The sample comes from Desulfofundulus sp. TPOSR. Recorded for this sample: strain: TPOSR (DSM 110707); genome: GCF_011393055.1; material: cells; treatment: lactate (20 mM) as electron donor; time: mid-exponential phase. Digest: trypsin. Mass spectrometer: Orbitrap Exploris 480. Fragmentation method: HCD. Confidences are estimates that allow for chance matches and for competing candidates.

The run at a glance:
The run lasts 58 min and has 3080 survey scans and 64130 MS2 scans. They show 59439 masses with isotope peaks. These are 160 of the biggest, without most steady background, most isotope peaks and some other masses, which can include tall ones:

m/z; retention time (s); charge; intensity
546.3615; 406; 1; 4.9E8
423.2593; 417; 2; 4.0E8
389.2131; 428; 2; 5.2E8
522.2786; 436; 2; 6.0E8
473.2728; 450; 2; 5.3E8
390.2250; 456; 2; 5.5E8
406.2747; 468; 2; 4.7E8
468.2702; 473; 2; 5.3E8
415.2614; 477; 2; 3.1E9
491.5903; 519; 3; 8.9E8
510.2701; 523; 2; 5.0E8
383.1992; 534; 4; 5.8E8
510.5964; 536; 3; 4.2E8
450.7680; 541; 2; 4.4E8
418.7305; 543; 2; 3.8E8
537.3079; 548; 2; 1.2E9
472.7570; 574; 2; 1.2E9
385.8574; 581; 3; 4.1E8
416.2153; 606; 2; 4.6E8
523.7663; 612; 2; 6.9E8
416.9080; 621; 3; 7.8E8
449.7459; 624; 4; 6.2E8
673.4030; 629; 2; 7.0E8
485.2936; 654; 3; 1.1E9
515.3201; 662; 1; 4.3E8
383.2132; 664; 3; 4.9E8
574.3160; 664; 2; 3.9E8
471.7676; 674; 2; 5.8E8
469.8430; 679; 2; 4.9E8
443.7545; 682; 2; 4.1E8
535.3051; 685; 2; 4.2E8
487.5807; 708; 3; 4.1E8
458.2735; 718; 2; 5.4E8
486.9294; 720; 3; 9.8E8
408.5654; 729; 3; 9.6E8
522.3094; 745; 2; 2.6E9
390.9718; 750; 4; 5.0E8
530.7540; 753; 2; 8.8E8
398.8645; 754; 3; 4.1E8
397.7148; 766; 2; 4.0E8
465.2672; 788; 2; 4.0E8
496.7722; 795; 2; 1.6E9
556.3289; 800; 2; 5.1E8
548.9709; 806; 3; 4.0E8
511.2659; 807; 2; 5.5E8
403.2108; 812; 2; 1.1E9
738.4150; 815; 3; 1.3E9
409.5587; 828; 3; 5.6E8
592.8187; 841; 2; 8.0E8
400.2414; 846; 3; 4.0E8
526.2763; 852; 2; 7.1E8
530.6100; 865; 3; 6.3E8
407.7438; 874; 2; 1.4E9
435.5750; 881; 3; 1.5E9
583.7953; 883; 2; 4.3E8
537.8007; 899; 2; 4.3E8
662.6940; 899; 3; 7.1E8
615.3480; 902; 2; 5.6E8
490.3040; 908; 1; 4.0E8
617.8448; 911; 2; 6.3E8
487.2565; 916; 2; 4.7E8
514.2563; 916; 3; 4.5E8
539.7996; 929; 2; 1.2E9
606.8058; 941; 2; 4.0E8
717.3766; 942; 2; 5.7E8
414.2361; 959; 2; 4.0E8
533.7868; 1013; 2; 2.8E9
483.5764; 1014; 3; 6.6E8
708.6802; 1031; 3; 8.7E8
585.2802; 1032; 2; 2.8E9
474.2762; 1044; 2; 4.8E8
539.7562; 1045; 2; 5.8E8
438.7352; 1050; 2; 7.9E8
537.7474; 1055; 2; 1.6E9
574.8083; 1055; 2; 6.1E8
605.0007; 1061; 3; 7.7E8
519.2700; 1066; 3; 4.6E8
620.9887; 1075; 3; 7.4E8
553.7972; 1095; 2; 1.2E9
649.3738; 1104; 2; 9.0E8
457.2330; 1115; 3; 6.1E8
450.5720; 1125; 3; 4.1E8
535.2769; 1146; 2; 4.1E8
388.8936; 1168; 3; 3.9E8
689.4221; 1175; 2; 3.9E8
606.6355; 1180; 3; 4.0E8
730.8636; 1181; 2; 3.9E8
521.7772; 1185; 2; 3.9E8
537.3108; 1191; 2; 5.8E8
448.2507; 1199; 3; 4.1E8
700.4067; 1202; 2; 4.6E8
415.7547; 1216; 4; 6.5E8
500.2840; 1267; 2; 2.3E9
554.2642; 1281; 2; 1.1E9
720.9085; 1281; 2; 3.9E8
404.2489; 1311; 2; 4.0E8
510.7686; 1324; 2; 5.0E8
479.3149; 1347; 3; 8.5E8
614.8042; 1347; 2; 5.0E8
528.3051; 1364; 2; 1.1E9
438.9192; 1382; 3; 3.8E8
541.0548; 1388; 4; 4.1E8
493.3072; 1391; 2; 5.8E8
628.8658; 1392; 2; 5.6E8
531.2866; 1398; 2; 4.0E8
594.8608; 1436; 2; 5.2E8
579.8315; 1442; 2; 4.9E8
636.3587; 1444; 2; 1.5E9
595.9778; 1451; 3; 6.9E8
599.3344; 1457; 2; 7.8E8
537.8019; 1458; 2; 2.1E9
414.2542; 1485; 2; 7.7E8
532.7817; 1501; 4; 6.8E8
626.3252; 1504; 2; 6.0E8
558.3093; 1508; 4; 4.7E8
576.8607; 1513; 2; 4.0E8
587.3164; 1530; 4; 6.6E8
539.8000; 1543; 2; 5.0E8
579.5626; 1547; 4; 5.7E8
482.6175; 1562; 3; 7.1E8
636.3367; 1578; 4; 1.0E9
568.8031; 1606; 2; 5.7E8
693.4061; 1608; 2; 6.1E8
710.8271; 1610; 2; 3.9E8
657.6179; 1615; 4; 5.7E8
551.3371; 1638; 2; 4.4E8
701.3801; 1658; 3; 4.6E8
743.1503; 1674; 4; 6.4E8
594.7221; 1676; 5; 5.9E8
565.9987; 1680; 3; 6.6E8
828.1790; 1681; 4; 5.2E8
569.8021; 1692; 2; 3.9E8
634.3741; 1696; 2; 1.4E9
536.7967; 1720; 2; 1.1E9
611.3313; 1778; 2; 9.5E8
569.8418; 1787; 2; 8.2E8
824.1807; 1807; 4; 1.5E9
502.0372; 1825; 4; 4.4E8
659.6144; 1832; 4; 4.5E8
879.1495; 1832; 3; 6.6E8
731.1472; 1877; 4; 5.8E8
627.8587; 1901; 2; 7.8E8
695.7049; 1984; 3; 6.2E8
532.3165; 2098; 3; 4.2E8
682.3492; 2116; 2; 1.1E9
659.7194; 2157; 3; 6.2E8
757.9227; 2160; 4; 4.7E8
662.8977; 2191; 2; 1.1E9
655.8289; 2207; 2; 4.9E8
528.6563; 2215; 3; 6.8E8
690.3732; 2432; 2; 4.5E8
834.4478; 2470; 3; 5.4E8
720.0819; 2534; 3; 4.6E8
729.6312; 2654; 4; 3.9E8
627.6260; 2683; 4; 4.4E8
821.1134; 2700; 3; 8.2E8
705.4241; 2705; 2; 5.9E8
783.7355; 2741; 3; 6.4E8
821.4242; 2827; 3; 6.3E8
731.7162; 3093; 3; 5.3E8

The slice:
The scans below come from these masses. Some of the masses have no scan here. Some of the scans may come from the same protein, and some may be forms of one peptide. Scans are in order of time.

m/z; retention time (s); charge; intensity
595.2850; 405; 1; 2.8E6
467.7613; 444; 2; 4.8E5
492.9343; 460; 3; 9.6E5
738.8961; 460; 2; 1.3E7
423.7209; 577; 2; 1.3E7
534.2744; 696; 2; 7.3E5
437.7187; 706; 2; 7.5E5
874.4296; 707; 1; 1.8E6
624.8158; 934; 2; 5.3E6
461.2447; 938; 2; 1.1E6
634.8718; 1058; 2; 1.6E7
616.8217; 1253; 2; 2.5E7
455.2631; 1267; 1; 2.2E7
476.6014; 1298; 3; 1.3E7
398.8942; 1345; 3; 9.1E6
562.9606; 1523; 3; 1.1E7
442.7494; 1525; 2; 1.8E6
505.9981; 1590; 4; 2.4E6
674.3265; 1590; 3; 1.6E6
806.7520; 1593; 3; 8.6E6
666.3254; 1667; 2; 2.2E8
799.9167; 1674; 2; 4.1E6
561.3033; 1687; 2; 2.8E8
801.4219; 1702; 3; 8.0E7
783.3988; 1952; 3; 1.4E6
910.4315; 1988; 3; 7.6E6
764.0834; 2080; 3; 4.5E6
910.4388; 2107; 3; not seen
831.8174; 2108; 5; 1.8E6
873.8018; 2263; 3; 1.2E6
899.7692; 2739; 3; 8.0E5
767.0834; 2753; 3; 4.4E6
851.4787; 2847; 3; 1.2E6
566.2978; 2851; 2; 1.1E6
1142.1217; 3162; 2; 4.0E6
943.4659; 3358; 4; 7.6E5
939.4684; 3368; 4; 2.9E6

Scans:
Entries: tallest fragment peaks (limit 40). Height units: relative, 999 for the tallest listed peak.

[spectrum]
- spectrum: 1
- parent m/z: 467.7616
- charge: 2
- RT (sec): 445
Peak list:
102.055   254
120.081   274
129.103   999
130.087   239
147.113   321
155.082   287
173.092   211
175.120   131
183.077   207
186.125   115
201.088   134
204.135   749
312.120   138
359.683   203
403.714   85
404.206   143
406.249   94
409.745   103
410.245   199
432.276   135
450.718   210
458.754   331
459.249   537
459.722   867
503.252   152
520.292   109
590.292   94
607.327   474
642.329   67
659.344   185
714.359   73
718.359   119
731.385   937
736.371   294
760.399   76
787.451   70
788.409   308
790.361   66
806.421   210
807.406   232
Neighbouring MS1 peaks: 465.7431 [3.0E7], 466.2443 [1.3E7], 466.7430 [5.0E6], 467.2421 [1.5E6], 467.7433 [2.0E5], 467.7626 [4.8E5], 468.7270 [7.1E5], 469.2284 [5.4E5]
Assignment: FKRPSDGK - high
Protein: Putative adenylylsulfate reductase-associated electron transfer protein QmoB (SAMN02745219_03060, A0A1M6L585, Desulfofundulus thermosubterraneus)
Assignments:
129.103: y1-18
731.385: b6
204.135: y2
459.249: p-17^2+
458.754: p-18^2+
147.113: y1
788.409: b7
120.081: immonium F
130.087: y1-17
659.344: y6
503.252: y5
432.276: b3
186.125: y2-18
714.359: b6-17
787.451: y7
642.329: y6-17

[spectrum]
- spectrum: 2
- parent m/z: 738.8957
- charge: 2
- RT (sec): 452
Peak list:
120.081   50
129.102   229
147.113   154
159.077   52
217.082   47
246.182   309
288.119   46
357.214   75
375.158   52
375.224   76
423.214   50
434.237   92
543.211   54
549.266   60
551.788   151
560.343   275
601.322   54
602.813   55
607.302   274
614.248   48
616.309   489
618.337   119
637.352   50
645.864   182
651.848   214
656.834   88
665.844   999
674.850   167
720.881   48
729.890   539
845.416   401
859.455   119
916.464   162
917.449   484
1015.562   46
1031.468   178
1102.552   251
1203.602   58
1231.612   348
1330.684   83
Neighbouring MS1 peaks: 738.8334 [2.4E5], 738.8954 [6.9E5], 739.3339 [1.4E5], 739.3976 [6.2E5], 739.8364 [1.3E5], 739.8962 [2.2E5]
Assignment: GEFKRPSDGKEVK - high
Protein: Putative adenylylsulfate reductase-associated electron transfer protein QmoB (SAMN02745219_03060, A0A1M6L585, Desulfofundulus thermosubterraneus)
Assignments:
665.844: b12^2+
729.890: p-18^2+
616.309: b11^2+
917.449: b8
1231.612: b11
246.182: y2
560.343: y5
607.302: b11-18^2+
129.102: y1-18
645.864: y11^2+
147.113: y1
551.788: b10^2+
859.455: y8
618.337: b5
656.834: b12-18^2+
1330.684: b12
375.224: y3
357.214: y3-18
159.077: a2
637.352: y11-17^2+
120.081: immonium F
1015.562: y9

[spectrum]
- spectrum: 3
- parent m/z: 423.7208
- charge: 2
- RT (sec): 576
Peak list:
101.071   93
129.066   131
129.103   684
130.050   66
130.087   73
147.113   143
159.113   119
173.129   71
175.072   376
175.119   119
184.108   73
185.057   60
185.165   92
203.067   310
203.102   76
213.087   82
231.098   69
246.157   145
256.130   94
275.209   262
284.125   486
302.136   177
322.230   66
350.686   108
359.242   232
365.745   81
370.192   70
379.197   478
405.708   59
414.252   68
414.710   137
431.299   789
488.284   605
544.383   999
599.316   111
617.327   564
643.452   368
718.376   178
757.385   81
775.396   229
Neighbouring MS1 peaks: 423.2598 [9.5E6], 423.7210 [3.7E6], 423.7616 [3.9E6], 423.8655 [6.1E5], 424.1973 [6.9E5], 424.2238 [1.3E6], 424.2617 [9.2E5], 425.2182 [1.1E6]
Assignment: AGTEELAR - high
Protein: Class II aldolase/adducin family protein (GFC01_05480, A0A6N7IP45, Desulfofundulus thermobenzoicus)
Assignments:
488.284: y4
617.327: y5
379.197: y7-18^2+
359.242: y3
775.396: y7
718.376: y6
246.157: y2
129.066: b2
175.119: y1
599.316: y5-18
350.686: y6-18^2+
101.071: a2
757.385: y7-18
Likely interfering peptide: DSVIGVKK/2 at m/z 423.26, with y1 147.113, b2 203.067, y2 275.209, b3 302.136, y4 431.299, y5 544.383, y6 643.452

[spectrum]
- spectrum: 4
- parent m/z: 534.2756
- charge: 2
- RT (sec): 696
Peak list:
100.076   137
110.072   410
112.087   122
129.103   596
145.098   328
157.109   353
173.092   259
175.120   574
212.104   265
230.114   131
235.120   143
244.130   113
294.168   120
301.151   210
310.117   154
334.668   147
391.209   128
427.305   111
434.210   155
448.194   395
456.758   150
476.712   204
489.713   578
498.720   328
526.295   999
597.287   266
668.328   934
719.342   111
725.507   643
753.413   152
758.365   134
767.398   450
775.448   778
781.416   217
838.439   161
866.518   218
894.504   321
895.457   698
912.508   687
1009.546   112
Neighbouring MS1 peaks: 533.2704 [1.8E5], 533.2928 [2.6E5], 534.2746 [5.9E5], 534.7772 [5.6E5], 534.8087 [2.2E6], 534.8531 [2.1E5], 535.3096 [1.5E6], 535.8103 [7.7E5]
Assignment: ATGAVAYDATK - high
Protein: Putative adenylylsulfate reductase-associated electron transfer protein QmoB (SAMN02745219_03060, A0A1M6L585, Desulfofundulus thermosubterraneus)
Assignments:
668.328: y6
895.457: y9
129.103: y1-18
767.398: y7
145.098: a2
597.287: y5
212.104: b3-18
173.092: b2
301.151: b4
838.439: y8
334.668: y6^2+
230.114: b3

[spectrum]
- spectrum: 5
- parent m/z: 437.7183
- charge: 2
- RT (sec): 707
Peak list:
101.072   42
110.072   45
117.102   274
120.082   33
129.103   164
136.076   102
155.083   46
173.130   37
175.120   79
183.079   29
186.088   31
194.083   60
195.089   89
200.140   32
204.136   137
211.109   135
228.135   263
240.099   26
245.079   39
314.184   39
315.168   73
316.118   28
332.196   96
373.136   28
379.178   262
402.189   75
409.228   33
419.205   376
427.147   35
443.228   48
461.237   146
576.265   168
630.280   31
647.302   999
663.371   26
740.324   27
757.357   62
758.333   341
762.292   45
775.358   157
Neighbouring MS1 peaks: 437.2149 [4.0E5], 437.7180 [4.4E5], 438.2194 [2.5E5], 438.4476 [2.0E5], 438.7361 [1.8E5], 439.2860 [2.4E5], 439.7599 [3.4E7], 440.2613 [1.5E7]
Assignment: VQADEQGK - high
Protein: Putative adenylylsulfate reductase-associated electron transfer protein QmoB (SAMN02745219_03060, A0A1M6L585, Desulfofundulus thermosubterraneus)
Assignments:
647.302: y6
758.333: y7-17
228.135: b2
379.178: y7-18^2+
576.265: y5
129.103: y1-18
775.358: y7
461.237: y4
204.136: y2
211.109: b2-17
332.196: y3
315.168: y3-17
757.357: y7-18
443.228: y4-18
101.072: immonium Q
314.184: y3-18
245.079: internal DE
200.140: a2
186.088: internal QG
630.280: y6-17
316.118: internal ADE
373.136: internal DEQ

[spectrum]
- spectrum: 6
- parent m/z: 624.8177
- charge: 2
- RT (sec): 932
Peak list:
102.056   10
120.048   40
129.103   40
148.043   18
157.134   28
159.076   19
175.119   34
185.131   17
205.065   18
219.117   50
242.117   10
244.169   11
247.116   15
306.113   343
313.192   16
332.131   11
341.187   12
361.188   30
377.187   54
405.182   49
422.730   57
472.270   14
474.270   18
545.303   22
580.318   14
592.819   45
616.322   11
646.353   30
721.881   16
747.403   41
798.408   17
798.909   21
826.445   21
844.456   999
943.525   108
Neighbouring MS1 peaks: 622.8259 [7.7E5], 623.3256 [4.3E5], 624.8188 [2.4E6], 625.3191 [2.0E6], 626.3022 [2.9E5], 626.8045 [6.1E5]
Assignment: TGM[Oxidation]VPTTAIGER - high
Protein: Putative adenylylsulfate reductase-associated electron transfer protein QmoB (SAMN02745219_03060, A0A1M6L585, Desulfofundulus thermosubterraneus)
Assignments:
844.456: y8
306.113: b3
943.525: y9
422.730: y8^2+
377.187: a4
405.182: b4
592.819: p-64^2+
747.403: y7
175.119: y1
646.353: y6
361.188: y3
157.134: internal AI-28
545.303: y5
826.445: y8-18
159.076: b2
205.065: internal GM[Oxidation]
474.270: y4
185.131: internal AI
472.270: y9^2+
102.056: immonium E

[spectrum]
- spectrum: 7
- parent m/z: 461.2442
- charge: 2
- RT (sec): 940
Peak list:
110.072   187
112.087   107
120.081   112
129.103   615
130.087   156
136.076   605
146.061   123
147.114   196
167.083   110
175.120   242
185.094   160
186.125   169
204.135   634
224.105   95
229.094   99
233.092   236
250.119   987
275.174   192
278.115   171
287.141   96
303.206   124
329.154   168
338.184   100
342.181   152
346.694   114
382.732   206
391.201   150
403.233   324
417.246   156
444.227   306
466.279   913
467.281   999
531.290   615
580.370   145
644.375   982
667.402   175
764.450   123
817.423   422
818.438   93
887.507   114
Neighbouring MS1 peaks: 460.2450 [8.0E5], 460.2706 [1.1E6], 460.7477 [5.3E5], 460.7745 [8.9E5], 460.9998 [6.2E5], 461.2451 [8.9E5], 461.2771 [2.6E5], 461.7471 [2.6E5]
Assignment: NYLNNVGK - high
Protein: CoA-substrate-specific enzyme activase, putative (SAMN02745219_03170, A0A1M6LK93, Desulfofundulus thermosubterraneus)
Assignments:
250.119: a2
644.375: y6
204.135: y2
129.103: y1-18
531.290: y5
136.076: immonium Y
147.114: y1
278.115: b2
186.125: y2-18
417.246: y4
130.087: y1-17
342.181: internal LNN
391.201: b3
303.206: y3
229.094: internal NN

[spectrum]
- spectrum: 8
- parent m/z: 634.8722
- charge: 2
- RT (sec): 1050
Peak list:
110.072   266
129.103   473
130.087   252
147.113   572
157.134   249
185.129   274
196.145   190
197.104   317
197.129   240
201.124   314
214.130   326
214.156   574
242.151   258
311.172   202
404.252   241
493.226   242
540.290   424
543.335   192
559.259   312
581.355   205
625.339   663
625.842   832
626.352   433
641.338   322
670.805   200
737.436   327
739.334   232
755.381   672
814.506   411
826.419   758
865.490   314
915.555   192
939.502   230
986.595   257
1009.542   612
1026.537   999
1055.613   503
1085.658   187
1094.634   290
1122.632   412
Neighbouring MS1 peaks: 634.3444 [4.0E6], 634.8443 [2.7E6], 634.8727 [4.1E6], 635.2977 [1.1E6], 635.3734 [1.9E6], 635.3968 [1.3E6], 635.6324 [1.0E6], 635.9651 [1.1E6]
Assignment: GRPIEAIQSGLK - fairly high
Protein: CoA-substrate-specific enzyme activase, putative (SAMN02745219_03170, A0A1M6LK93, Desulfofundulus thermosubterraneus)
Assignments:
1009.542: b10
147.113: y1
1055.613: y10
129.103: y1-18
626.352: p-17^2+
1122.632: b11
737.436: b7
214.130: b2
197.104: b2-17
865.490: b8
1094.634: a11
130.087: y1-17
404.252: y4

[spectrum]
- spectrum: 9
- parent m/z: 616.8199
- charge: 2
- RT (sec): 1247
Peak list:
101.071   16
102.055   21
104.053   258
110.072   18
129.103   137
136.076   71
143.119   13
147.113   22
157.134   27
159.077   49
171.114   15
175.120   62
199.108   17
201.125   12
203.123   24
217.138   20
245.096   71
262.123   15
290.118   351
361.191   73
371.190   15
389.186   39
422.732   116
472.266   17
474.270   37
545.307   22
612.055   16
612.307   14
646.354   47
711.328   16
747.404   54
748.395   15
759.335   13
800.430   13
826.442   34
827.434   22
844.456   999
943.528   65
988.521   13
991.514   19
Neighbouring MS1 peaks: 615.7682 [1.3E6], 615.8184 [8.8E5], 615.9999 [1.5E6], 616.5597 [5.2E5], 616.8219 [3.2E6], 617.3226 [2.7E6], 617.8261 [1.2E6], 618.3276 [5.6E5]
Against scan 6, this peptide measures about 16.00 Da lighter. Recurring here: scan 6's y4, y5, y6, y7, y8, y8^2+, y9 and y9^2+. Shifted by that mass: scan 6's b3 to 290.118, b4 to 389.186.
Assignment: TGMVPTTAIGER - high
Protein: Putative adenylylsulfate reductase-associated electron transfer protein QmoB (SAMN02745219_03060, A0A1M6L585, Desulfofundulus thermosubterraneus)
Assignments:
844.456: y8
290.118: b3
104.053: immonium M
422.732: y8^2+
361.191: a4
943.528: y9
175.120: y1
747.404: y7
159.077: b2
646.354: y6
389.186: b4
474.270: y4
826.442: y8-18
827.434: y8-17
545.307: y5
102.055: immonium E
199.108: internal PT
472.266: y9^2+
171.114: internal IG
262.123: a3
143.119: internal IG-28

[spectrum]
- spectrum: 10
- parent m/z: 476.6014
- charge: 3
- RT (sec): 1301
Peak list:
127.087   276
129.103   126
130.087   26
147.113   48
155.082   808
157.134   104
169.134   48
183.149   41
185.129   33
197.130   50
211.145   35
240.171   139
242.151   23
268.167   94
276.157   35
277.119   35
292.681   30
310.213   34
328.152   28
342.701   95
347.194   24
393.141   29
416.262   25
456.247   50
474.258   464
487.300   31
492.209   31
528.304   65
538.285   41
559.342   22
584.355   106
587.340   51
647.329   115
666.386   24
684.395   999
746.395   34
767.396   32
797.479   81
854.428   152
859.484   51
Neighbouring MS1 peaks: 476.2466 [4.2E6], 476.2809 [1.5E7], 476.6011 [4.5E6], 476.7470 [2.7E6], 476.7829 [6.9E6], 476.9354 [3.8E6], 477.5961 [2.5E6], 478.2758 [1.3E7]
Assignment: ALGMPVLVPEHHK - fairly high
Protein: CoA-substrate-specific enzyme activase, putative (SAMN02745219_03170, A0A1M6LK93, Desulfofundulus thermosubterraneus)
Assignments:
129.103: y1-18
647.329: y5
157.134: a2
528.304: y9^2+
859.484: y7
147.113: y1
746.395: y6
185.129: b2
130.087: y1-17
242.151: b3

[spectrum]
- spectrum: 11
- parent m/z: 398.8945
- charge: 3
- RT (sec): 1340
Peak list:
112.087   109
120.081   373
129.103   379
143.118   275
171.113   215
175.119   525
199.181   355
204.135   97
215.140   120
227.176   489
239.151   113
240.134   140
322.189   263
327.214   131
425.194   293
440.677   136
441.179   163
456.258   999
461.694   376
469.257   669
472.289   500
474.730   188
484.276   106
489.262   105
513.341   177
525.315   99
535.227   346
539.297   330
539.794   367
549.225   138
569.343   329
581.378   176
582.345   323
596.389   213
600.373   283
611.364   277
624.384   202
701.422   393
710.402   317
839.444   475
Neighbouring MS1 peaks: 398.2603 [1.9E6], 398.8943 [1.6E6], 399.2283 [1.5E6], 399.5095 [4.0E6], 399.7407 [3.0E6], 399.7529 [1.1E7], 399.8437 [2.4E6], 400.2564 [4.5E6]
Assignment: VQKEGALFFR - high
Protein: Putative adenylylsulfate reductase-associated electron transfer protein QmoB (SAMN02745219_03060, A0A1M6L585, Desulfofundulus thermosubterraneus)
Assignments:
469.257: y3
175.119: y1
839.444: y7
120.081: immonium F
539.794: y9-17^2+
539.297: y9-18^2+
582.345: y4
710.402: y6
322.189: y2
112.087: immonium R-17
484.276: y8^2+

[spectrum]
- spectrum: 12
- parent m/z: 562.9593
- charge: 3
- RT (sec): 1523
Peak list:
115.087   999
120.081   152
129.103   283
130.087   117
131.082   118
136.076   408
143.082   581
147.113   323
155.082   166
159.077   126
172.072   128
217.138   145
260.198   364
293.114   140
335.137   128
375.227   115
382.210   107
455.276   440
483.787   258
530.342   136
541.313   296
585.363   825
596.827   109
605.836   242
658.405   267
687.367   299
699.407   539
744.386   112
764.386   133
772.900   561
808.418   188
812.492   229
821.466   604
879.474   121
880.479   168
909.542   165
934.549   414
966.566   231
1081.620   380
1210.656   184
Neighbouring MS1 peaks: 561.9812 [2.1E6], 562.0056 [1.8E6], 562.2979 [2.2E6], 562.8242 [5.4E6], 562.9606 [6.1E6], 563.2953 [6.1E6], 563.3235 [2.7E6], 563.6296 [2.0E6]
Assignment: AAGNYEFLYQRVQK - high
Protein: Putative adenylylsulfate reductase-associated electron transfer protein QmoB (SAMN02745219_03060, A0A1M6L585, Desulfofundulus thermosubterraneus)
Assignments:
115.087: a2
821.466: y6
143.082: b2
772.900: y12^2+
934.549: y7
136.076: immonium Y
1081.620: y8
147.113: y1
687.367: y10^2+
541.313: y8^2+
129.103: y1-18
658.405: y5
605.836: y9^2+
808.418: y13^2+
1210.656: y9
120.081: immonium F
293.114: internal YE
530.342: y4
764.386: y12-17^2+
172.072: internal GN
335.137: internal GNY
130.087: y1-17
744.386: y11^2+
596.827: y9-18^2+

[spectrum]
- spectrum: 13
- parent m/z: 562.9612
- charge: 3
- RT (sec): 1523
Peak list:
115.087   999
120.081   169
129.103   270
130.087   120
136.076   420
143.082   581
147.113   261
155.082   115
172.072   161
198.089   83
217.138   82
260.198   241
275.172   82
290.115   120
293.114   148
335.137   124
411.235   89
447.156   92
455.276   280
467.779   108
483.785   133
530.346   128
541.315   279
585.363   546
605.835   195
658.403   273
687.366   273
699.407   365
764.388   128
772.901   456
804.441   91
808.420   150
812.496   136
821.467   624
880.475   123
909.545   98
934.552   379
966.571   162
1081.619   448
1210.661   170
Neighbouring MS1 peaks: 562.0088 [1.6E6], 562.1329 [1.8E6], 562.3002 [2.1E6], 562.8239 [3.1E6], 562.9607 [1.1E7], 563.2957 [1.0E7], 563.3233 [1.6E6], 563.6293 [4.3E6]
The same precursor as scan 12 and at about the same time. The peaks in common include that scan's y7, y8, y8^2+, y9, y9^2+, y10^2+, y12^2+ and y13^2+.
Assignment: AAGNYEFLYQRVQK - high
Protein: Putative adenylylsulfate reductase-associated electron transfer protein QmoB (SAMN02745219_03060, A0A1M6L585, Desulfofundulus thermosubterraneus)
Assignments:
115.087: a2
821.467: y6
143.082: b2
772.901: y12^2+
1081.619: y8
136.076: immonium Y
934.552: y7
541.315: y8^2+
658.403: y5
687.366: y10^2+
129.103: y1-18
147.113: y1
605.835: y9^2+
1210.661: y9
120.081: immonium F
172.072: internal GN
808.420: y13^2+
293.114: internal YE
764.388: y12-17^2+
530.346: y4
335.137: internal GNY
130.087: y1-17
467.779: y7^2+
804.441: y6-17
411.235: y6^2+
275.172: y2

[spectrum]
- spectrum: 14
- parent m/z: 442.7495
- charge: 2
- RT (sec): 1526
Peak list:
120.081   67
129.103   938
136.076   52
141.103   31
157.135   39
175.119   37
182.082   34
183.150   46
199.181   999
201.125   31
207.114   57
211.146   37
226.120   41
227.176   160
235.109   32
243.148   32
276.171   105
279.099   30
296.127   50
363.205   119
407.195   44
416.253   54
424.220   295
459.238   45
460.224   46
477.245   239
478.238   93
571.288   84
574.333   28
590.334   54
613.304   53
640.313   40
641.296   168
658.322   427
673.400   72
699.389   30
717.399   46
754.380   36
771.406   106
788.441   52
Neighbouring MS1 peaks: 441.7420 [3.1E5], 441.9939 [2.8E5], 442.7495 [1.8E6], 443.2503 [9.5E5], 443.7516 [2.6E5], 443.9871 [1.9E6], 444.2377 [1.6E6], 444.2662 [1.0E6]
Assignment: IISFKNY - high
Protein: Putative adenylylsulfate reductase-associated electron transfer protein QmoB (SAMN02745219_03060, A0A1M6L585, Desulfofundulus thermosubterraneus)
Assignments:
199.181: a2
658.322: y5
424.220: y3
477.245: internal SFKN
641.296: y5-17
227.176: b2
363.205: internal SFK
771.406: y6
276.171: internal FK
571.288: y4
120.081: immonium F
207.114: internal SF-28
136.076: immonium Y
296.127: y2
407.195: y3-17
640.313: y5-18
754.380: y6-17
182.082: y1
235.109: internal SF
243.148: internal KN
201.125: internal IS
279.099: y2-17

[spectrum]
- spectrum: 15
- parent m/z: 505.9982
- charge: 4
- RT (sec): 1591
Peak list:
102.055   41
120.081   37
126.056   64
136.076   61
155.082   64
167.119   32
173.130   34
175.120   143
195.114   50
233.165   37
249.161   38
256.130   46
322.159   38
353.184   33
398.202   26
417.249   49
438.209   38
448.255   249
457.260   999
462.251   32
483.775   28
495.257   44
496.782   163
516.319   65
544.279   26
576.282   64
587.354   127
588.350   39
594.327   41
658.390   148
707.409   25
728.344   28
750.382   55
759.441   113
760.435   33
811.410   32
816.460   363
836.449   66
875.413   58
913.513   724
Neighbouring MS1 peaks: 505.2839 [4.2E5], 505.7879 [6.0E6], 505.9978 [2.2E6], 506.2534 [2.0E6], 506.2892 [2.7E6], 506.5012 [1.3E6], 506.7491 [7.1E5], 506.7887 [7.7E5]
Assignment: EKDPEATVYIFYKDM[Oxidation]R - fairly high
Protein: Putative adenylylsulfate reductase-associated electron transfer protein QmoB (SAMN02745219_03060, A0A1M6L585, Desulfofundulus thermosubterraneus)
Assignments:
175.120: y1
576.282: y8^2+
136.076: immonium Y
875.413: y6
102.055: a1
438.209: y6^2+
322.159: y2
120.081: immonium F
811.410: y6-64
728.344: y5

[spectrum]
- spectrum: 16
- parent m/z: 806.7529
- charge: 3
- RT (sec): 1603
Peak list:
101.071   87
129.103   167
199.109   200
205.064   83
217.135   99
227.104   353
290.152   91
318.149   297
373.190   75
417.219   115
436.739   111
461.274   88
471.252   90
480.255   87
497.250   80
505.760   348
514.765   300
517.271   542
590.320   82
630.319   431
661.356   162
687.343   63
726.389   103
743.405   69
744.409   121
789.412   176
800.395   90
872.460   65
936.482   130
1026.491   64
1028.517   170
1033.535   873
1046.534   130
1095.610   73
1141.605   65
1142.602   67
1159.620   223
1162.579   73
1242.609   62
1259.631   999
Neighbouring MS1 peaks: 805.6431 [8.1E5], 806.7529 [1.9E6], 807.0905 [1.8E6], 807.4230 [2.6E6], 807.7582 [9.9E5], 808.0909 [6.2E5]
Assignment: M[Oxidation]GIVKAQQSSLPEPFQAENLSK - high
Protein: Putative adenylylsulfate reductase-associated electron transfer protein QmoB (SAMN02745219_03060, A0A1M6L585, Desulfofundulus thermosubterraneus)
Assignments:
1259.631: y11
1033.535: y9
517.271: y9^2+
630.319: y11^2+
227.104: internal PE
514.765: b10-18^2+
318.149: b3
1159.620: b11
199.109: internal PE-28
789.412: y7
1028.517: b10-18
129.103: y1-18
661.356: y6
936.482: y8
1046.534: b10
744.409: b7
417.219: b4
436.739: b8^2+
290.152: a3
471.252: b9-18^2+
461.274: y4
480.255: b9^2+
101.071: immonium Q
205.064: b2
590.320: y5
373.190: internal PFQ
1162.579: y10
1142.602: b11-17
1141.605: b11-18
1242.609: y11-17

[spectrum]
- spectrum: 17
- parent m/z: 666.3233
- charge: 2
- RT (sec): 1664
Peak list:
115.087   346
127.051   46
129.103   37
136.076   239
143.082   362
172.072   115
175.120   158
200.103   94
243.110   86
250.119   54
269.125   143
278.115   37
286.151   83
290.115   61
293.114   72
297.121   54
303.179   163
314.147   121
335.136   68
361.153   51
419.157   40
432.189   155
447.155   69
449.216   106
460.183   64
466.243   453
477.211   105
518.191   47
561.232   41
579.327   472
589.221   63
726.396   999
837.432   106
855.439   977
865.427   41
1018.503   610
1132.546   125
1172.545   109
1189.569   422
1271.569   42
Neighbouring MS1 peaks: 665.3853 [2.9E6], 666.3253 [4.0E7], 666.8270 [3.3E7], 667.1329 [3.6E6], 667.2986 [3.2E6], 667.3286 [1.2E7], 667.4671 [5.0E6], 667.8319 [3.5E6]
Against scan 12, this peptide measures about 355.22 Da lighter. Shared peaks include scan 12's b2. Moved by the same mass: that scan's y4 to 175.120 (y1 here), y5 to 303.179 (y2 here), y6 to 466.243 (y3 here), y7 to 579.327 (y4 here), y8 to 726.396 (y5 here).
Assignment: AAGNYEFLYQR - high
Protein: Putative adenylylsulfate reductase-associated electron transfer protein QmoB (SAMN02745219_03060, A0A1M6L585, Desulfofundulus thermosubterraneus)
Assignments:
726.396: y5
855.439: y6
1018.503: y7
579.327: y4
466.243: y3
1189.569: y9
143.082: b2
115.087: a2
136.076: immonium Y
303.179: y2
175.120: y1
1132.546: y8
314.147: b4
172.072: internal GN
1172.545: y9-17
837.432: y6-18
449.216: y3-17
477.211: b5
200.103: b3
243.110: internal AGN
286.151: y2-17
293.114: internal YE
335.136: internal GNY
460.183: b5-17
589.221: b6-17
297.121: b4-17
250.119: internal NY-28
278.115: internal NY

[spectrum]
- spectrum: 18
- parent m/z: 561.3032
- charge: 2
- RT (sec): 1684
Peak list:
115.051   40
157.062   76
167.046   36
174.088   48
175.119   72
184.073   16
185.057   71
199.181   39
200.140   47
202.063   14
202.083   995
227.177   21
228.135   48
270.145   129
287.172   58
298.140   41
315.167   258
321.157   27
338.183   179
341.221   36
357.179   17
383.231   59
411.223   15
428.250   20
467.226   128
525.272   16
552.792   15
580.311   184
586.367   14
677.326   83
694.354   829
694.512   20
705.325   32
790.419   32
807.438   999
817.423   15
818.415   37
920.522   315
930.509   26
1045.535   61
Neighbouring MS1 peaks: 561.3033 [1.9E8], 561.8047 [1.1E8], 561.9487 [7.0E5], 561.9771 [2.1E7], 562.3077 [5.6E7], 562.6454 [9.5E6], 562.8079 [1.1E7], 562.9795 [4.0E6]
Assignment: SNILNLEYR - high
Protein: Putative adenylylsulfate reductase-associated electron transfer protein QmoB (SAMN02745219_03060, A0A1M6L585, Desulfofundulus thermosubterraneus)
Assignments:
807.438: y6
202.083: b2
694.354: y5
920.522: y7
315.167: b3
580.311: y4
338.183: y2
467.226: y3
677.326: y5-17
175.119: y1
185.057: b2-17
287.172: a3
228.135: internal NI
174.088: a2
200.140: internal NI-28
298.140: b3-17
199.181: internal IL-28
341.221: internal NIL
321.157: y2-17
227.177: internal IL
428.250: b4
357.179: internal NLE
525.272: b5-17
184.073: b2-18
552.792: p-17^2+
411.223: b4-17

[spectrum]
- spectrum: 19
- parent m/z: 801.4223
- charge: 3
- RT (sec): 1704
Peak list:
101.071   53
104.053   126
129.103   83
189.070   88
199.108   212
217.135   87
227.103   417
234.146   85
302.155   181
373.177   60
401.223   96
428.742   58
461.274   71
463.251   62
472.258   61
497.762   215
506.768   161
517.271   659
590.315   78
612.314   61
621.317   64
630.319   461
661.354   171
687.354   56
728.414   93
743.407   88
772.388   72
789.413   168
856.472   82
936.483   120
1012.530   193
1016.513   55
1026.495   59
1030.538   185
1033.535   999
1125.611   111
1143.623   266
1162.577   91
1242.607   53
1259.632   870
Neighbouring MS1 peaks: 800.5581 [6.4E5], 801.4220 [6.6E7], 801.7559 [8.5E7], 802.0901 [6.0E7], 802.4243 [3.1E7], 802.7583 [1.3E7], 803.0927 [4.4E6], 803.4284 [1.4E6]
Against scan 16, this peptide measures about 15.99 Da lighter. Recurring here: that scan's y6, y7, y8, y9, y9^2+, y10, y11 and y11^2+. Moved by the same mass, divided by the ion's charge: that scan's b2 to 189.070, b3 to 302.155, b4 to 401.223, b7 to 728.414, b8^2+ to 428.742.
Assignment: MGIVKAQQSSLPEPFQAENLSK - high
Protein: Putative adenylylsulfate reductase-associated electron transfer protein QmoB (SAMN02745219_03060, A0A1M6L585, Desulfofundulus thermosubterraneus)
Assignments:
1033.535: y9
1259.632: y11
517.271: y9^2+
630.319: y11^2+
227.103: internal PE
1143.623: b11
199.108: internal PE-28
1012.530: b10-18
1030.538: b10
302.155: b3
661.354: y6
789.413: y7
506.768: b10-18^2+
104.053: immonium M
936.483: y8
1125.611: b11-18
401.223: b4
728.414: b7
1162.577: y10
189.070: b2
234.146: y2
129.103: y1-18
856.472: b8
590.315: y5
772.388: y7-17
461.274: y4
621.317: y11-18^2+
463.251: b9-18^2+
472.258: b9^2+
428.742: b8^2+
1016.513: y9-17
1242.607: y11-17
101.071: immonium Q

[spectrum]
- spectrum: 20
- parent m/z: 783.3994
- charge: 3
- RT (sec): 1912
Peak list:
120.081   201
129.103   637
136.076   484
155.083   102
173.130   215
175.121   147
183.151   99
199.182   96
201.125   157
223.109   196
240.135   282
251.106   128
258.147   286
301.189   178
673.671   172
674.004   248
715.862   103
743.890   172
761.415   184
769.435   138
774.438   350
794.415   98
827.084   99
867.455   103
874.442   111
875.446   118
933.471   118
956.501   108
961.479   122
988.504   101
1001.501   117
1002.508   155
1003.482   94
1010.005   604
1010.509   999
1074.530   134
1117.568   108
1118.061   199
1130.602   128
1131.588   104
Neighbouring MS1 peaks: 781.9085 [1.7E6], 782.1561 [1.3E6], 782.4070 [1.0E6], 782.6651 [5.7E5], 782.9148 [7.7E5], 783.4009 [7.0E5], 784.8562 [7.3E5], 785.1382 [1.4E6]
Assignment: ISGAPGMFDVQ[Deamidated]IKQNGNLATER at M+1 - medium; or ISGAPGMFDVQIKQ[Deamidated]NGNLATER at M+1 - very low; or ISGAPGMFDVQIKQN[Deamidated]GNLATER at M+1 - very low
Protein: Putative adenylylsulfate reductase-associated electron transfer protein QmoB (SAMN02745219_03060, A0A1M6L585, Desulfofundulus thermosubterraneus)
Assignments for the leading candidate:
1010.509: y18^2+ M+1
1010.005: y18^2+
258.147: b3
240.135: b3-18
173.130: a2
120.081: immonium F
1118.061: y21^2+ M+1
201.125: b2
1002.508: y9
175.121: y1
1130.602: y10
961.479: y17^2+
875.446: y8 M+1
1001.501: y18-17^2+
874.442: y8
1117.568: y21^2+
867.455: y15^2+
794.415: b15^2+

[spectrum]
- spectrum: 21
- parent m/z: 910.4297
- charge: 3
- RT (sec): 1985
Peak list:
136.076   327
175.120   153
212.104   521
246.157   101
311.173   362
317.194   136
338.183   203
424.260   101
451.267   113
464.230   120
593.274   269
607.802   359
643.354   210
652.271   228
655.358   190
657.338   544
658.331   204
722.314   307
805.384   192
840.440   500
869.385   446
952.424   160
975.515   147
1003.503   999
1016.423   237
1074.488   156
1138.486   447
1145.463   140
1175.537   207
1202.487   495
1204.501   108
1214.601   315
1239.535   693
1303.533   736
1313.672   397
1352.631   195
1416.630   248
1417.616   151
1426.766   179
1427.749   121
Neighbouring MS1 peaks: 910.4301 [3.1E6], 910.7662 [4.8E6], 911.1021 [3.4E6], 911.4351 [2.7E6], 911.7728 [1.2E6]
Assignment: LSHLGFGQYPNVITGEM[Oxidation]FEEM[Oxidation]AAR - high
Protein: Putative adenylylsulfate reductase-associated electron transfer protein QmoB (SAMN02745219_03060, A0A1M6L585, Desulfofundulus thermosubterraneus)
Assignments:
1003.503: b9
1303.533: y11
1239.535: y11-64
657.338: b12^2+
212.104: internal PN
840.440: b8
1202.487: y10
1138.486: y10-64
869.385: y7
1313.672: b12
311.173: internal PNV
607.802: b11^2+
136.076: immonium Y
1214.601: b11
722.314: y6
593.274: y5
1416.630: y12
1016.423: y8
652.271: y11^2+
338.183: b3
805.384: y7-64
655.358: b6
952.424: y8-64
175.120: y1
1145.463: y9
317.194: y3
464.230: y4
451.267: b4
424.260: internal PNVI
246.157: y2

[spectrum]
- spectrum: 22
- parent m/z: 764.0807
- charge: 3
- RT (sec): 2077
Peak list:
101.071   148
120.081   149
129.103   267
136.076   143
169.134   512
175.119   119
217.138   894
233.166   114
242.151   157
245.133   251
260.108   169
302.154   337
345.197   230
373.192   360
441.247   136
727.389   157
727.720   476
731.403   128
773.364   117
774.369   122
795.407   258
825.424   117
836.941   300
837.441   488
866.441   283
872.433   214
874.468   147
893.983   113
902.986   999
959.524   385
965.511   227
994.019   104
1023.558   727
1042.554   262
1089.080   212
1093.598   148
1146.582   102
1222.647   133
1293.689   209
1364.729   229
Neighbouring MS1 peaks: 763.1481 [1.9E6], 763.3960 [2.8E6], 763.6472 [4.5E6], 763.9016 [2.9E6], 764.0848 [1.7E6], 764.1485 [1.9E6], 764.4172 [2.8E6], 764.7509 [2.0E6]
Assignment: IMGAIGAAQLAAEKVAGTGQTGFK - high
Protein: CoA-substrate-specific enzyme activase, putative (SAMN02745219_03170, A0A1M6LK93, Desulfofundulus thermosubterraneus)
Assignments:
902.986: y19^2+
217.138: a2
1023.558: y22^2+
959.524: y20^2+
373.192: b4
302.154: b3
866.441: y9
129.103: y1-18
795.407: y8
245.133: b2
345.197: a4
1364.729: y14
965.511: y10
1089.080: y23^2+
1293.689: y13
260.108: internal MGA
242.151: internal QL
120.081: immonium F
1093.598: y11
101.071: immonium Q
874.468: y18^2+
1222.647: y12
893.983: y19-18^2+

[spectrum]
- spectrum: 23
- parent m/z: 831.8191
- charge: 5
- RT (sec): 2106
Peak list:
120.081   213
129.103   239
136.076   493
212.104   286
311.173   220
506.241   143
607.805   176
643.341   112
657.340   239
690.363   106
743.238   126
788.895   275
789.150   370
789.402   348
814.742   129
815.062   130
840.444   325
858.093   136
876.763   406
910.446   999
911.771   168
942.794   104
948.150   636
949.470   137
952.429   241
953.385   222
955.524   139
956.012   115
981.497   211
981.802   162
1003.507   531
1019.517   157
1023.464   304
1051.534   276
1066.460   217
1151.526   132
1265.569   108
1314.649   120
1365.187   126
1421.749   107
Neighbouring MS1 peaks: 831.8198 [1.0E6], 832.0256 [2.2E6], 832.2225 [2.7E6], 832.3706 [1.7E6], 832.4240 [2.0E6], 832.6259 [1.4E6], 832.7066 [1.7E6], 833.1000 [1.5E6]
Against scan 21, the neutral mass is about 1425.79 Da heavier. Recurring here: scan 21's b8, b9, b11^2+ and b12^2+.
Assignment: LSHLGFGQYPNVITGEMFEEMAARGEFKRPSDGKEVK - low
Protein: Putative adenylylsulfate reductase-associated electron transfer protein QmoB (SAMN02745219_03060, A0A1M6L585, Desulfofundulus thermosubterraneus), if the peptide is right
Assignments:
910.446: y24^3+
948.150: y25^3+
1003.507: b9
136.076: immonium Y
876.763: y23^3+
840.444: b8
212.104: internal PN
1051.534: y28^3+
657.340: b12^2+
129.103: y1-18
311.173: internal PNV
120.081: immonium F
607.805: b11^2+
814.742: y21^3+
1314.649: y23^2+

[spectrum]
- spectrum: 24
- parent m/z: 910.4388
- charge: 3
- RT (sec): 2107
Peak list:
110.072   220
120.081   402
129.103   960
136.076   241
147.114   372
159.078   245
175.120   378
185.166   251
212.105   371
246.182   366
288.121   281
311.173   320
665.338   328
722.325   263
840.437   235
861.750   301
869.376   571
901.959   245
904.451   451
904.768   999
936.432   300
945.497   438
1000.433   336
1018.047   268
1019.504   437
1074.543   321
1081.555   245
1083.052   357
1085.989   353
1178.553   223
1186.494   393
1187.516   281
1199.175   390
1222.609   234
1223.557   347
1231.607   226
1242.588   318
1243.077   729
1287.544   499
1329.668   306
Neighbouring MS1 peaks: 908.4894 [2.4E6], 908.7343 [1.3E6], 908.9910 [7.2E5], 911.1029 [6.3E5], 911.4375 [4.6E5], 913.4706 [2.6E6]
Assignment: LSH[Oxidation]LGFGQYPNVITGEMFEEM[Oxidation]AAR - very low
Protein: Putative adenylylsulfate reductase-associated electron transfer protein QmoB (SAMN02745219_03060, A0A1M6L585, Desulfofundulus thermosubterraneus), if the peptide is right
Assignments:
904.768: p-17^3+
869.376: y7
1287.544: y11
1019.504: b9
120.081: immonium F
1186.494: y10
175.120: y1
1000.433: y8
665.338: b12^2+
311.173: internal PNV
1242.588: b22^2+
1329.668: b12
936.432: y8-64
288.121: internal TGE
722.325: y6
136.076: immonium Y
110.072: immonium H

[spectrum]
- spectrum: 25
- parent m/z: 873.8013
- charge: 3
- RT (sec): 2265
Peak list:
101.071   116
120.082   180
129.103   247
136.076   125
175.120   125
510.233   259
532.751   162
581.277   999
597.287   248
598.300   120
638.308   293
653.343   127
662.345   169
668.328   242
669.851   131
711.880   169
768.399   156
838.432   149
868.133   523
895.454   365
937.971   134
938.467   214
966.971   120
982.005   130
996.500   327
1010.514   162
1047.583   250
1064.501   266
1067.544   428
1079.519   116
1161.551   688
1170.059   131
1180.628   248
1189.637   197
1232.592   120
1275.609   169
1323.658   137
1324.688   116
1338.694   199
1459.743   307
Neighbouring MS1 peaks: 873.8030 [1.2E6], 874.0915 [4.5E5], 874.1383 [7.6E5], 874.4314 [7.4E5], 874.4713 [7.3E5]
Against scan 4, this peptide measures about 1551.85 Da heavier. Shared peaks include scan 4's y5, y6, y8 and y9.
Assignment: QNGNLATERVGSIVLATGAVAYDATK - fairly high
Protein: Putative adenylylsulfate reductase-associated electron transfer protein QmoB (SAMN02745219_03060, A0A1M6L585, Desulfofundulus thermosubterraneus)
Assignments:
581.277: b6-17
868.133: p-17^3+
1067.544: y11
895.454: y9
996.500: y10
510.233: b5-17
597.287: y5
1180.628: y12
129.103: y1-18
668.328: y6
662.345: b13-17^2+
711.880: b14-17^2+
838.432: y8
1323.658: b13-17
136.076: immonium Y
598.300: b6
101.071: a1

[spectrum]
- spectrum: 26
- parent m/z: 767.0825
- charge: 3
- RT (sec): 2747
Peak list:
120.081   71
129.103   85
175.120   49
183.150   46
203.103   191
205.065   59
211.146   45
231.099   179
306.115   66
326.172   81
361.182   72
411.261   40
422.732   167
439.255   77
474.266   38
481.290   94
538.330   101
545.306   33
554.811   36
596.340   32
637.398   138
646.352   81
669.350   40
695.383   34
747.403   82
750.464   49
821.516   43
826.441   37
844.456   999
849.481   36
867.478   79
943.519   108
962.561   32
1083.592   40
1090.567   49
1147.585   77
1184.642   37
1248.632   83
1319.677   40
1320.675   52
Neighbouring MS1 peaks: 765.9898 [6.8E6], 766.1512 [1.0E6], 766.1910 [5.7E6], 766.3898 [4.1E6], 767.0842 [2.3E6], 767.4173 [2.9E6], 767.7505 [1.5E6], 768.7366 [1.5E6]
Assignment: not identified

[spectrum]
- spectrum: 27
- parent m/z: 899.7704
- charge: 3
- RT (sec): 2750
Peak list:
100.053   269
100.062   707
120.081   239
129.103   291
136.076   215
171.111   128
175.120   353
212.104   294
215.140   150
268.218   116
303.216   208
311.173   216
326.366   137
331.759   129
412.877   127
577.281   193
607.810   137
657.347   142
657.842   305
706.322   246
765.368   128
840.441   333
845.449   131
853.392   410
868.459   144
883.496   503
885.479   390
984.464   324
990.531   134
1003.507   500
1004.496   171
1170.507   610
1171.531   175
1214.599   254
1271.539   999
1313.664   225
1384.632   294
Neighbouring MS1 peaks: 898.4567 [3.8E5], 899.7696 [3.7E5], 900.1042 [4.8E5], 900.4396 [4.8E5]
Relative to scan 21, the neutral mass is about 31.98 Da lighter. The peaks in common include scan 21's b8, b9, b11, b11^2+, b12, b12^2+ and y1. Shifted by that mass: that scan's y10 to 1170.507, y11 to 1271.539, y12 to 1384.632.
Assignment: LSHLGFGQYPNVITGEMFEEMAAR - fairly high
Protein: Putative adenylylsulfate reductase-associated electron transfer protein QmoB (SAMN02745219_03060, A0A1M6L585, Desulfofundulus thermosubterraneus)
Assignments:
1271.539: y11
1170.507: y10
1003.507: b9
853.392: y7
175.120: y1
840.441: b8
984.464: y17-18^2+
212.104: internal PN
1384.632: y12
1214.599: b11
706.322: y6
120.081: immonium F
1313.664: b12
311.173: internal PNV
136.076: immonium Y
577.281: y5
215.140: internal IT
657.347: b12^2+
607.810: b11^2+

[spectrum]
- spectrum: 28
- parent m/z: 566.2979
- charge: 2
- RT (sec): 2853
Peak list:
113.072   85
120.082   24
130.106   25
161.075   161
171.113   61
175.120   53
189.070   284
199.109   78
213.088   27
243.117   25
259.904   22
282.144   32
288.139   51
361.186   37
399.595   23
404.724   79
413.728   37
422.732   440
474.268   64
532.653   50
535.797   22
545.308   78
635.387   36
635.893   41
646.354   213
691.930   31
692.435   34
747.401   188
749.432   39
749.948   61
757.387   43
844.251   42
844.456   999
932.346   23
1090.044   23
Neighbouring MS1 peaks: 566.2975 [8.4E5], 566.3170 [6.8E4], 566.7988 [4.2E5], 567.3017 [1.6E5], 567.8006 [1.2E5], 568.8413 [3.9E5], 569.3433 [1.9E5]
Against scan 9, the neutral mass is about 101.04 Da lighter. The peaks in common include scan 9's y1, y4, y5, y6, y7, y8 and y8^2+. Shifted by that mass: scan 9's b3 to 189.070 (b2 here), b4 to 288.139 (b3 here).
Assignment: GMVPTTAIGER - high
Protein: Putative adenylylsulfate reductase-associated electron transfer protein QmoB (SAMN02745219_03060, A0A1M6L585, Desulfofundulus thermosubterraneus)
Assignments:
844.456: y8
422.732: y8^2+
189.070: b2
646.354: y6
747.401: y7
161.075: a2
199.109: internal PT
545.308: y5
474.268: y4
171.113: internal IG
175.120: y1
288.139: b3
413.728: y8-18^2+
361.186: y3

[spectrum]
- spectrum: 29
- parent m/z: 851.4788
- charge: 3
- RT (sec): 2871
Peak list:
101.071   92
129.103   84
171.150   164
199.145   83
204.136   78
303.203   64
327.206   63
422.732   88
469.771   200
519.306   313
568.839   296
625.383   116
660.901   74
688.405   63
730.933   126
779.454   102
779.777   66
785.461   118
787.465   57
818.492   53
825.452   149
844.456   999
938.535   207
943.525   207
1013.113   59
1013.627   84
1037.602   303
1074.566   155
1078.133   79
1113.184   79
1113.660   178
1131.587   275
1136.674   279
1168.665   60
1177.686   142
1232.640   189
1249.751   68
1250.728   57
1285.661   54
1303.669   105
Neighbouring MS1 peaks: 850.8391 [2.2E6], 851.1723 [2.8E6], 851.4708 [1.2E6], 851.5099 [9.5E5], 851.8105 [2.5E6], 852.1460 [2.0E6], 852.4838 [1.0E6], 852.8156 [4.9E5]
Assignment: none found

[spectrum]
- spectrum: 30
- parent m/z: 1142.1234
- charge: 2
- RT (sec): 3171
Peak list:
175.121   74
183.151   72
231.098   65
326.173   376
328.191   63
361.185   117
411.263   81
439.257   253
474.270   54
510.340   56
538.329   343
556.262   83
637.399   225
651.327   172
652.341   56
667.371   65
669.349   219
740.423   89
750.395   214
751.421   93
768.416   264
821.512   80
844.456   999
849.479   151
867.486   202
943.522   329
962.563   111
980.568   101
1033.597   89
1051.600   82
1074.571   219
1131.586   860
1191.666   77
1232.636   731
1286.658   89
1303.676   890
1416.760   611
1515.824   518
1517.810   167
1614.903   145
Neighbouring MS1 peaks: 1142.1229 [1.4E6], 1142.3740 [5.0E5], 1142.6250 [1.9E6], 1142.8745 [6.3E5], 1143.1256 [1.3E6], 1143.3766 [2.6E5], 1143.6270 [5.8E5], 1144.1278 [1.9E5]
Assignment: none found

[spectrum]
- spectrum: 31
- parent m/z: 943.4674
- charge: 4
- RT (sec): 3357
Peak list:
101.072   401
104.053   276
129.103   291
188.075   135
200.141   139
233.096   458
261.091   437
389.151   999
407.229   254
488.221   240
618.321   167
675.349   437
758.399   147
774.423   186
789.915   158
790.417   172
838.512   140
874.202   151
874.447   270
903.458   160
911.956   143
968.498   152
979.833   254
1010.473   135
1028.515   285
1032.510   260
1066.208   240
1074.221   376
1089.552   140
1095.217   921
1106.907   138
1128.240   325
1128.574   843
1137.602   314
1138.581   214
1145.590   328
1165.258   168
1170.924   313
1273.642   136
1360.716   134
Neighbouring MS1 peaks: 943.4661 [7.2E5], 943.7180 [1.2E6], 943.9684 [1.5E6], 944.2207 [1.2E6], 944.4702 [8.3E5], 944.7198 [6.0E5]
Assignment: MEQVSIM[Oxidation]DYDRIPQ[Deamidated]IIAEFAEKLEEVGPNPYK at M+1 - low; or MEQVSIM[Oxidation]DYDRIPQIIAEFAEKLEEVGPNPYK at M+2 - very low
The 1 Da shift has two readings: isotope or deamidation.
Protein: a variant or close relative of Putative adenylylsulfate reductase-associated electron transfer protein QmoB (SAMN02745219_03060, A0A1M6L585, Desulfofundulus thermosubterraneus)
Assignments for the leading candidate:
389.151: b3
1128.574: y10-17
233.096: a2
261.091: b2
675.349: y6
101.072: immonium Q
1145.590: y10
129.103: y1-18
104.053: immonium M
1032.510: y9
407.229: y3
488.221: b4
774.423: y7
618.321: y5
903.458: y8
758.399: y20^3+

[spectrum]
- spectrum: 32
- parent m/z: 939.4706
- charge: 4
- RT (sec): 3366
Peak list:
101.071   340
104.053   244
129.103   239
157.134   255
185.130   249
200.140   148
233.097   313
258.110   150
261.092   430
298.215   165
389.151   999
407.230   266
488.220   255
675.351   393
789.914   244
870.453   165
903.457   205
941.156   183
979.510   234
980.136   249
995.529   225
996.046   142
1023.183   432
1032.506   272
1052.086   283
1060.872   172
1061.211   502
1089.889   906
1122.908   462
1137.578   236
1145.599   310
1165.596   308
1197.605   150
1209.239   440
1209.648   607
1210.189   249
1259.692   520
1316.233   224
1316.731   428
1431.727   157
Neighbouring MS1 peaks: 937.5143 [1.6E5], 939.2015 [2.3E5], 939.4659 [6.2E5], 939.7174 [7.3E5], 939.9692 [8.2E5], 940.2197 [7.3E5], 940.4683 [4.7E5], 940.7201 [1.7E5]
Assignment: MEQVSIMDYDRIPQIIAEFAEKLEEVGPNPYK at M+2 - low; or MEQVSIMDYDRIPQ[Deamidated]IIAEFAEKLEEVGPNPYK at M+1 - low
The 1 Da shift has two readings: isotope or deamidation.
Protein: a variant or close relative of Putative adenylylsulfate reductase-associated electron transfer protein QmoB (SAMN02745219_03060, A0A1M6L585, Desulfofundulus thermosubterraneus)
Assignments for the leading candidate:
389.151: b3
261.092: b2
675.351: y6
101.071: immonium Q
233.097: a2
1145.599: y10
1032.506: y9
407.230: y3
488.220: b4
104.053: immonium M
129.103: y1-18
903.457: y8
298.215: internal IIA

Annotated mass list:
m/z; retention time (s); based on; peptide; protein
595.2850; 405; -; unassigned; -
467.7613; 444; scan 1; FKRPSDGK; Putative adenylylsulfate reductase-associated electron transfer protein QmoB (A0A1M6L585)
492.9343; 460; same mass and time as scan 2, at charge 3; GEFKRPSDGKEVK; Putative adenylylsulfate reductase-associated electron transfer protein QmoB (A0A1M6L585)
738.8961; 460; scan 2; GEFKRPSDGKEVK; Putative adenylylsulfate reductase-associated electron transfer protein QmoB (A0A1M6L585)
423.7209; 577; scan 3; AGTEELAR; Class II aldolase/adducin family protein (A0A6N7IP45)
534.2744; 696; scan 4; ATGAVAYDATK; Putative adenylylsulfate reductase-associated electron transfer protein QmoB (A0A1M6L585)
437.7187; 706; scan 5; VQADEQGK; Putative adenylylsulfate reductase-associated electron transfer protein QmoB (A0A1M6L585)
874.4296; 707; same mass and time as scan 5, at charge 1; VQADEQGK; Putative adenylylsulfate reductase-associated electron transfer protein QmoB (A0A1M6L585)
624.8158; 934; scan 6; TGM[Oxidation]VPTTAIGER; Putative adenylylsulfate reductase-associated electron transfer protein QmoB (A0A1M6L585)
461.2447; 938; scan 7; NYLNNVGK; CoA-substrate-specific enzyme activase, putative (A0A1M6LK93)
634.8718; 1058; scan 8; GRPIEAIQSGLK; CoA-substrate-specific enzyme activase, putative (A0A1M6LK93)
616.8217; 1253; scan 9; TGMVPTTAIGER; Putative adenylylsulfate reductase-associated electron transfer protein QmoB (A0A1M6L585)
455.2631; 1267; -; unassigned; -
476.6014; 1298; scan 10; ALGMPVLVPEHHK; CoA-substrate-specific enzyme activase, putative (A0A1M6LK93)
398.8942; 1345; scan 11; VQKEGALFFR; Putative adenylylsulfate reductase-associated electron transfer protein QmoB (A0A1M6L585)
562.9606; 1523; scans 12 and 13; AAGNYEFLYQRVQK; Putative adenylylsulfate reductase-associated electron transfer protein QmoB (A0A1M6L585)
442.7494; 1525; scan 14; IISFKNY; Putative adenylylsulfate reductase-associated electron transfer protein QmoB (A0A1M6L585)
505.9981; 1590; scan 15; EKDPEATVYIFYKDM[Oxidation]R; Putative adenylylsulfate reductase-associated electron transfer protein QmoB (A0A1M6L585)
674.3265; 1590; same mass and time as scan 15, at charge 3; EKDPEATVYIFYKDM[Oxidation]R; Putative adenylylsulfate reductase-associated electron transfer protein QmoB (A0A1M6L585)
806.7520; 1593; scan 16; M[Oxidation]GIVKAQQSSLPEPFQAENLSK; Putative adenylylsulfate reductase-associated electron transfer protein QmoB (A0A1M6L585)
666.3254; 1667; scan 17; AAGNYEFLYQR; Putative adenylylsulfate reductase-associated electron transfer protein QmoB (A0A1M6L585)
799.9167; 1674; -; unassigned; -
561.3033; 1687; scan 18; SNILNLEYR; Putative adenylylsulfate reductase-associated electron transfer protein QmoB (A0A1M6L585)
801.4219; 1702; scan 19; MGIVKAQQSSLPEPFQAENLSK; Putative adenylylsulfate reductase-associated electron transfer protein QmoB (A0A1M6L585)
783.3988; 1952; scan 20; ISGAPGMFDVQ[Deamidated]IKQNGNLATER at M+1 (uncertain); Putative adenylylsulfate reductase-associated electron transfer protein QmoB (A0A1M6L585)
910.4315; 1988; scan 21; LSHLGFGQYPNVITGEM[Oxidation]FEEM[Oxidation]AAR; Putative adenylylsulfate reductase-associated electron transfer protein QmoB (A0A1M6L585)
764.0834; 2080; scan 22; IMGAIGAAQLAAEKVAGTGQTGFK; CoA-substrate-specific enzyme activase, putative (A0A1M6LK93)
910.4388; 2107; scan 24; LSH[Oxidation]LGFGQYPNVITGEMFEEM[Oxidation]AAR (only a guess); Putative adenylylsulfate reductase-associated electron transfer protein QmoB (A0A1M6L585), if the peptide is right
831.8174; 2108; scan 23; LSHLGFGQYPNVITGEMFEEMAARGEFKRPSDGKEVK (uncertain); Putative adenylylsulfate reductase-associated electron transfer protein QmoB (A0A1M6L585), if the peptide is right
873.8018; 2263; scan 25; QNGNLATERVGSIVLATGAVAYDATK; Putative adenylylsulfate reductase-associated electron transfer protein QmoB (A0A1M6L585)
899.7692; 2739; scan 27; LSHLGFGQYPNVITGEMFEEMAAR; Putative adenylylsulfate reductase-associated electron transfer protein QmoB (A0A1M6L585)
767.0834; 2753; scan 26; unassigned; -
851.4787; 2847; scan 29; unassigned; -
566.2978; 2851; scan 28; GMVPTTAIGER; Putative adenylylsulfate reductase-associated electron transfer protein QmoB (A0A1M6L585)
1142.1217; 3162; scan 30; unassigned; -
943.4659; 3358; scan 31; MEQVSIM[Oxidation]DYDRIPQ[Deamidated]IIAEFAEKLEEVGPNPYK at M+1 (uncertain); a variant or close relative of Putative adenylylsulfate reductase-associated electron transfer protein QmoB (A0A1M6L585)
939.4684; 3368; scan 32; MEQVSIMDYDRIPQIIAEFAEKLEEVGPNPYK at M+2 (uncertain); a variant or close relative of Putative adenylylsulfate reductase-associated electron transfer protein QmoB (A0A1M6L585)

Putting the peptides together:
- Scans 1, 2, 4, 5, 6, 9, 11, 12, 13, 14, 15, 16, 17, 18, 19, 20, 21, 25, 27, 28, 31 and 32: 17 peptides of Putative adenylylsulfate reductase-associated electron transfer protein QmoB (SAMN02745219_03060, A0A1M6L585, Desulfofundulus thermosubterraneus) or of its close relatives. Scans 23 and 24 may belong here too.
- Scans 7, 8, 10 and 22: 4 peptides of CoA-substrate-specific enzyme activase, putative (SAMN02745219_03170, A0A1M6LK93, Desulfofundulus thermosubterraneus). These scans cover residues 35-46, 199-206 and 233-269 of its 317 residues.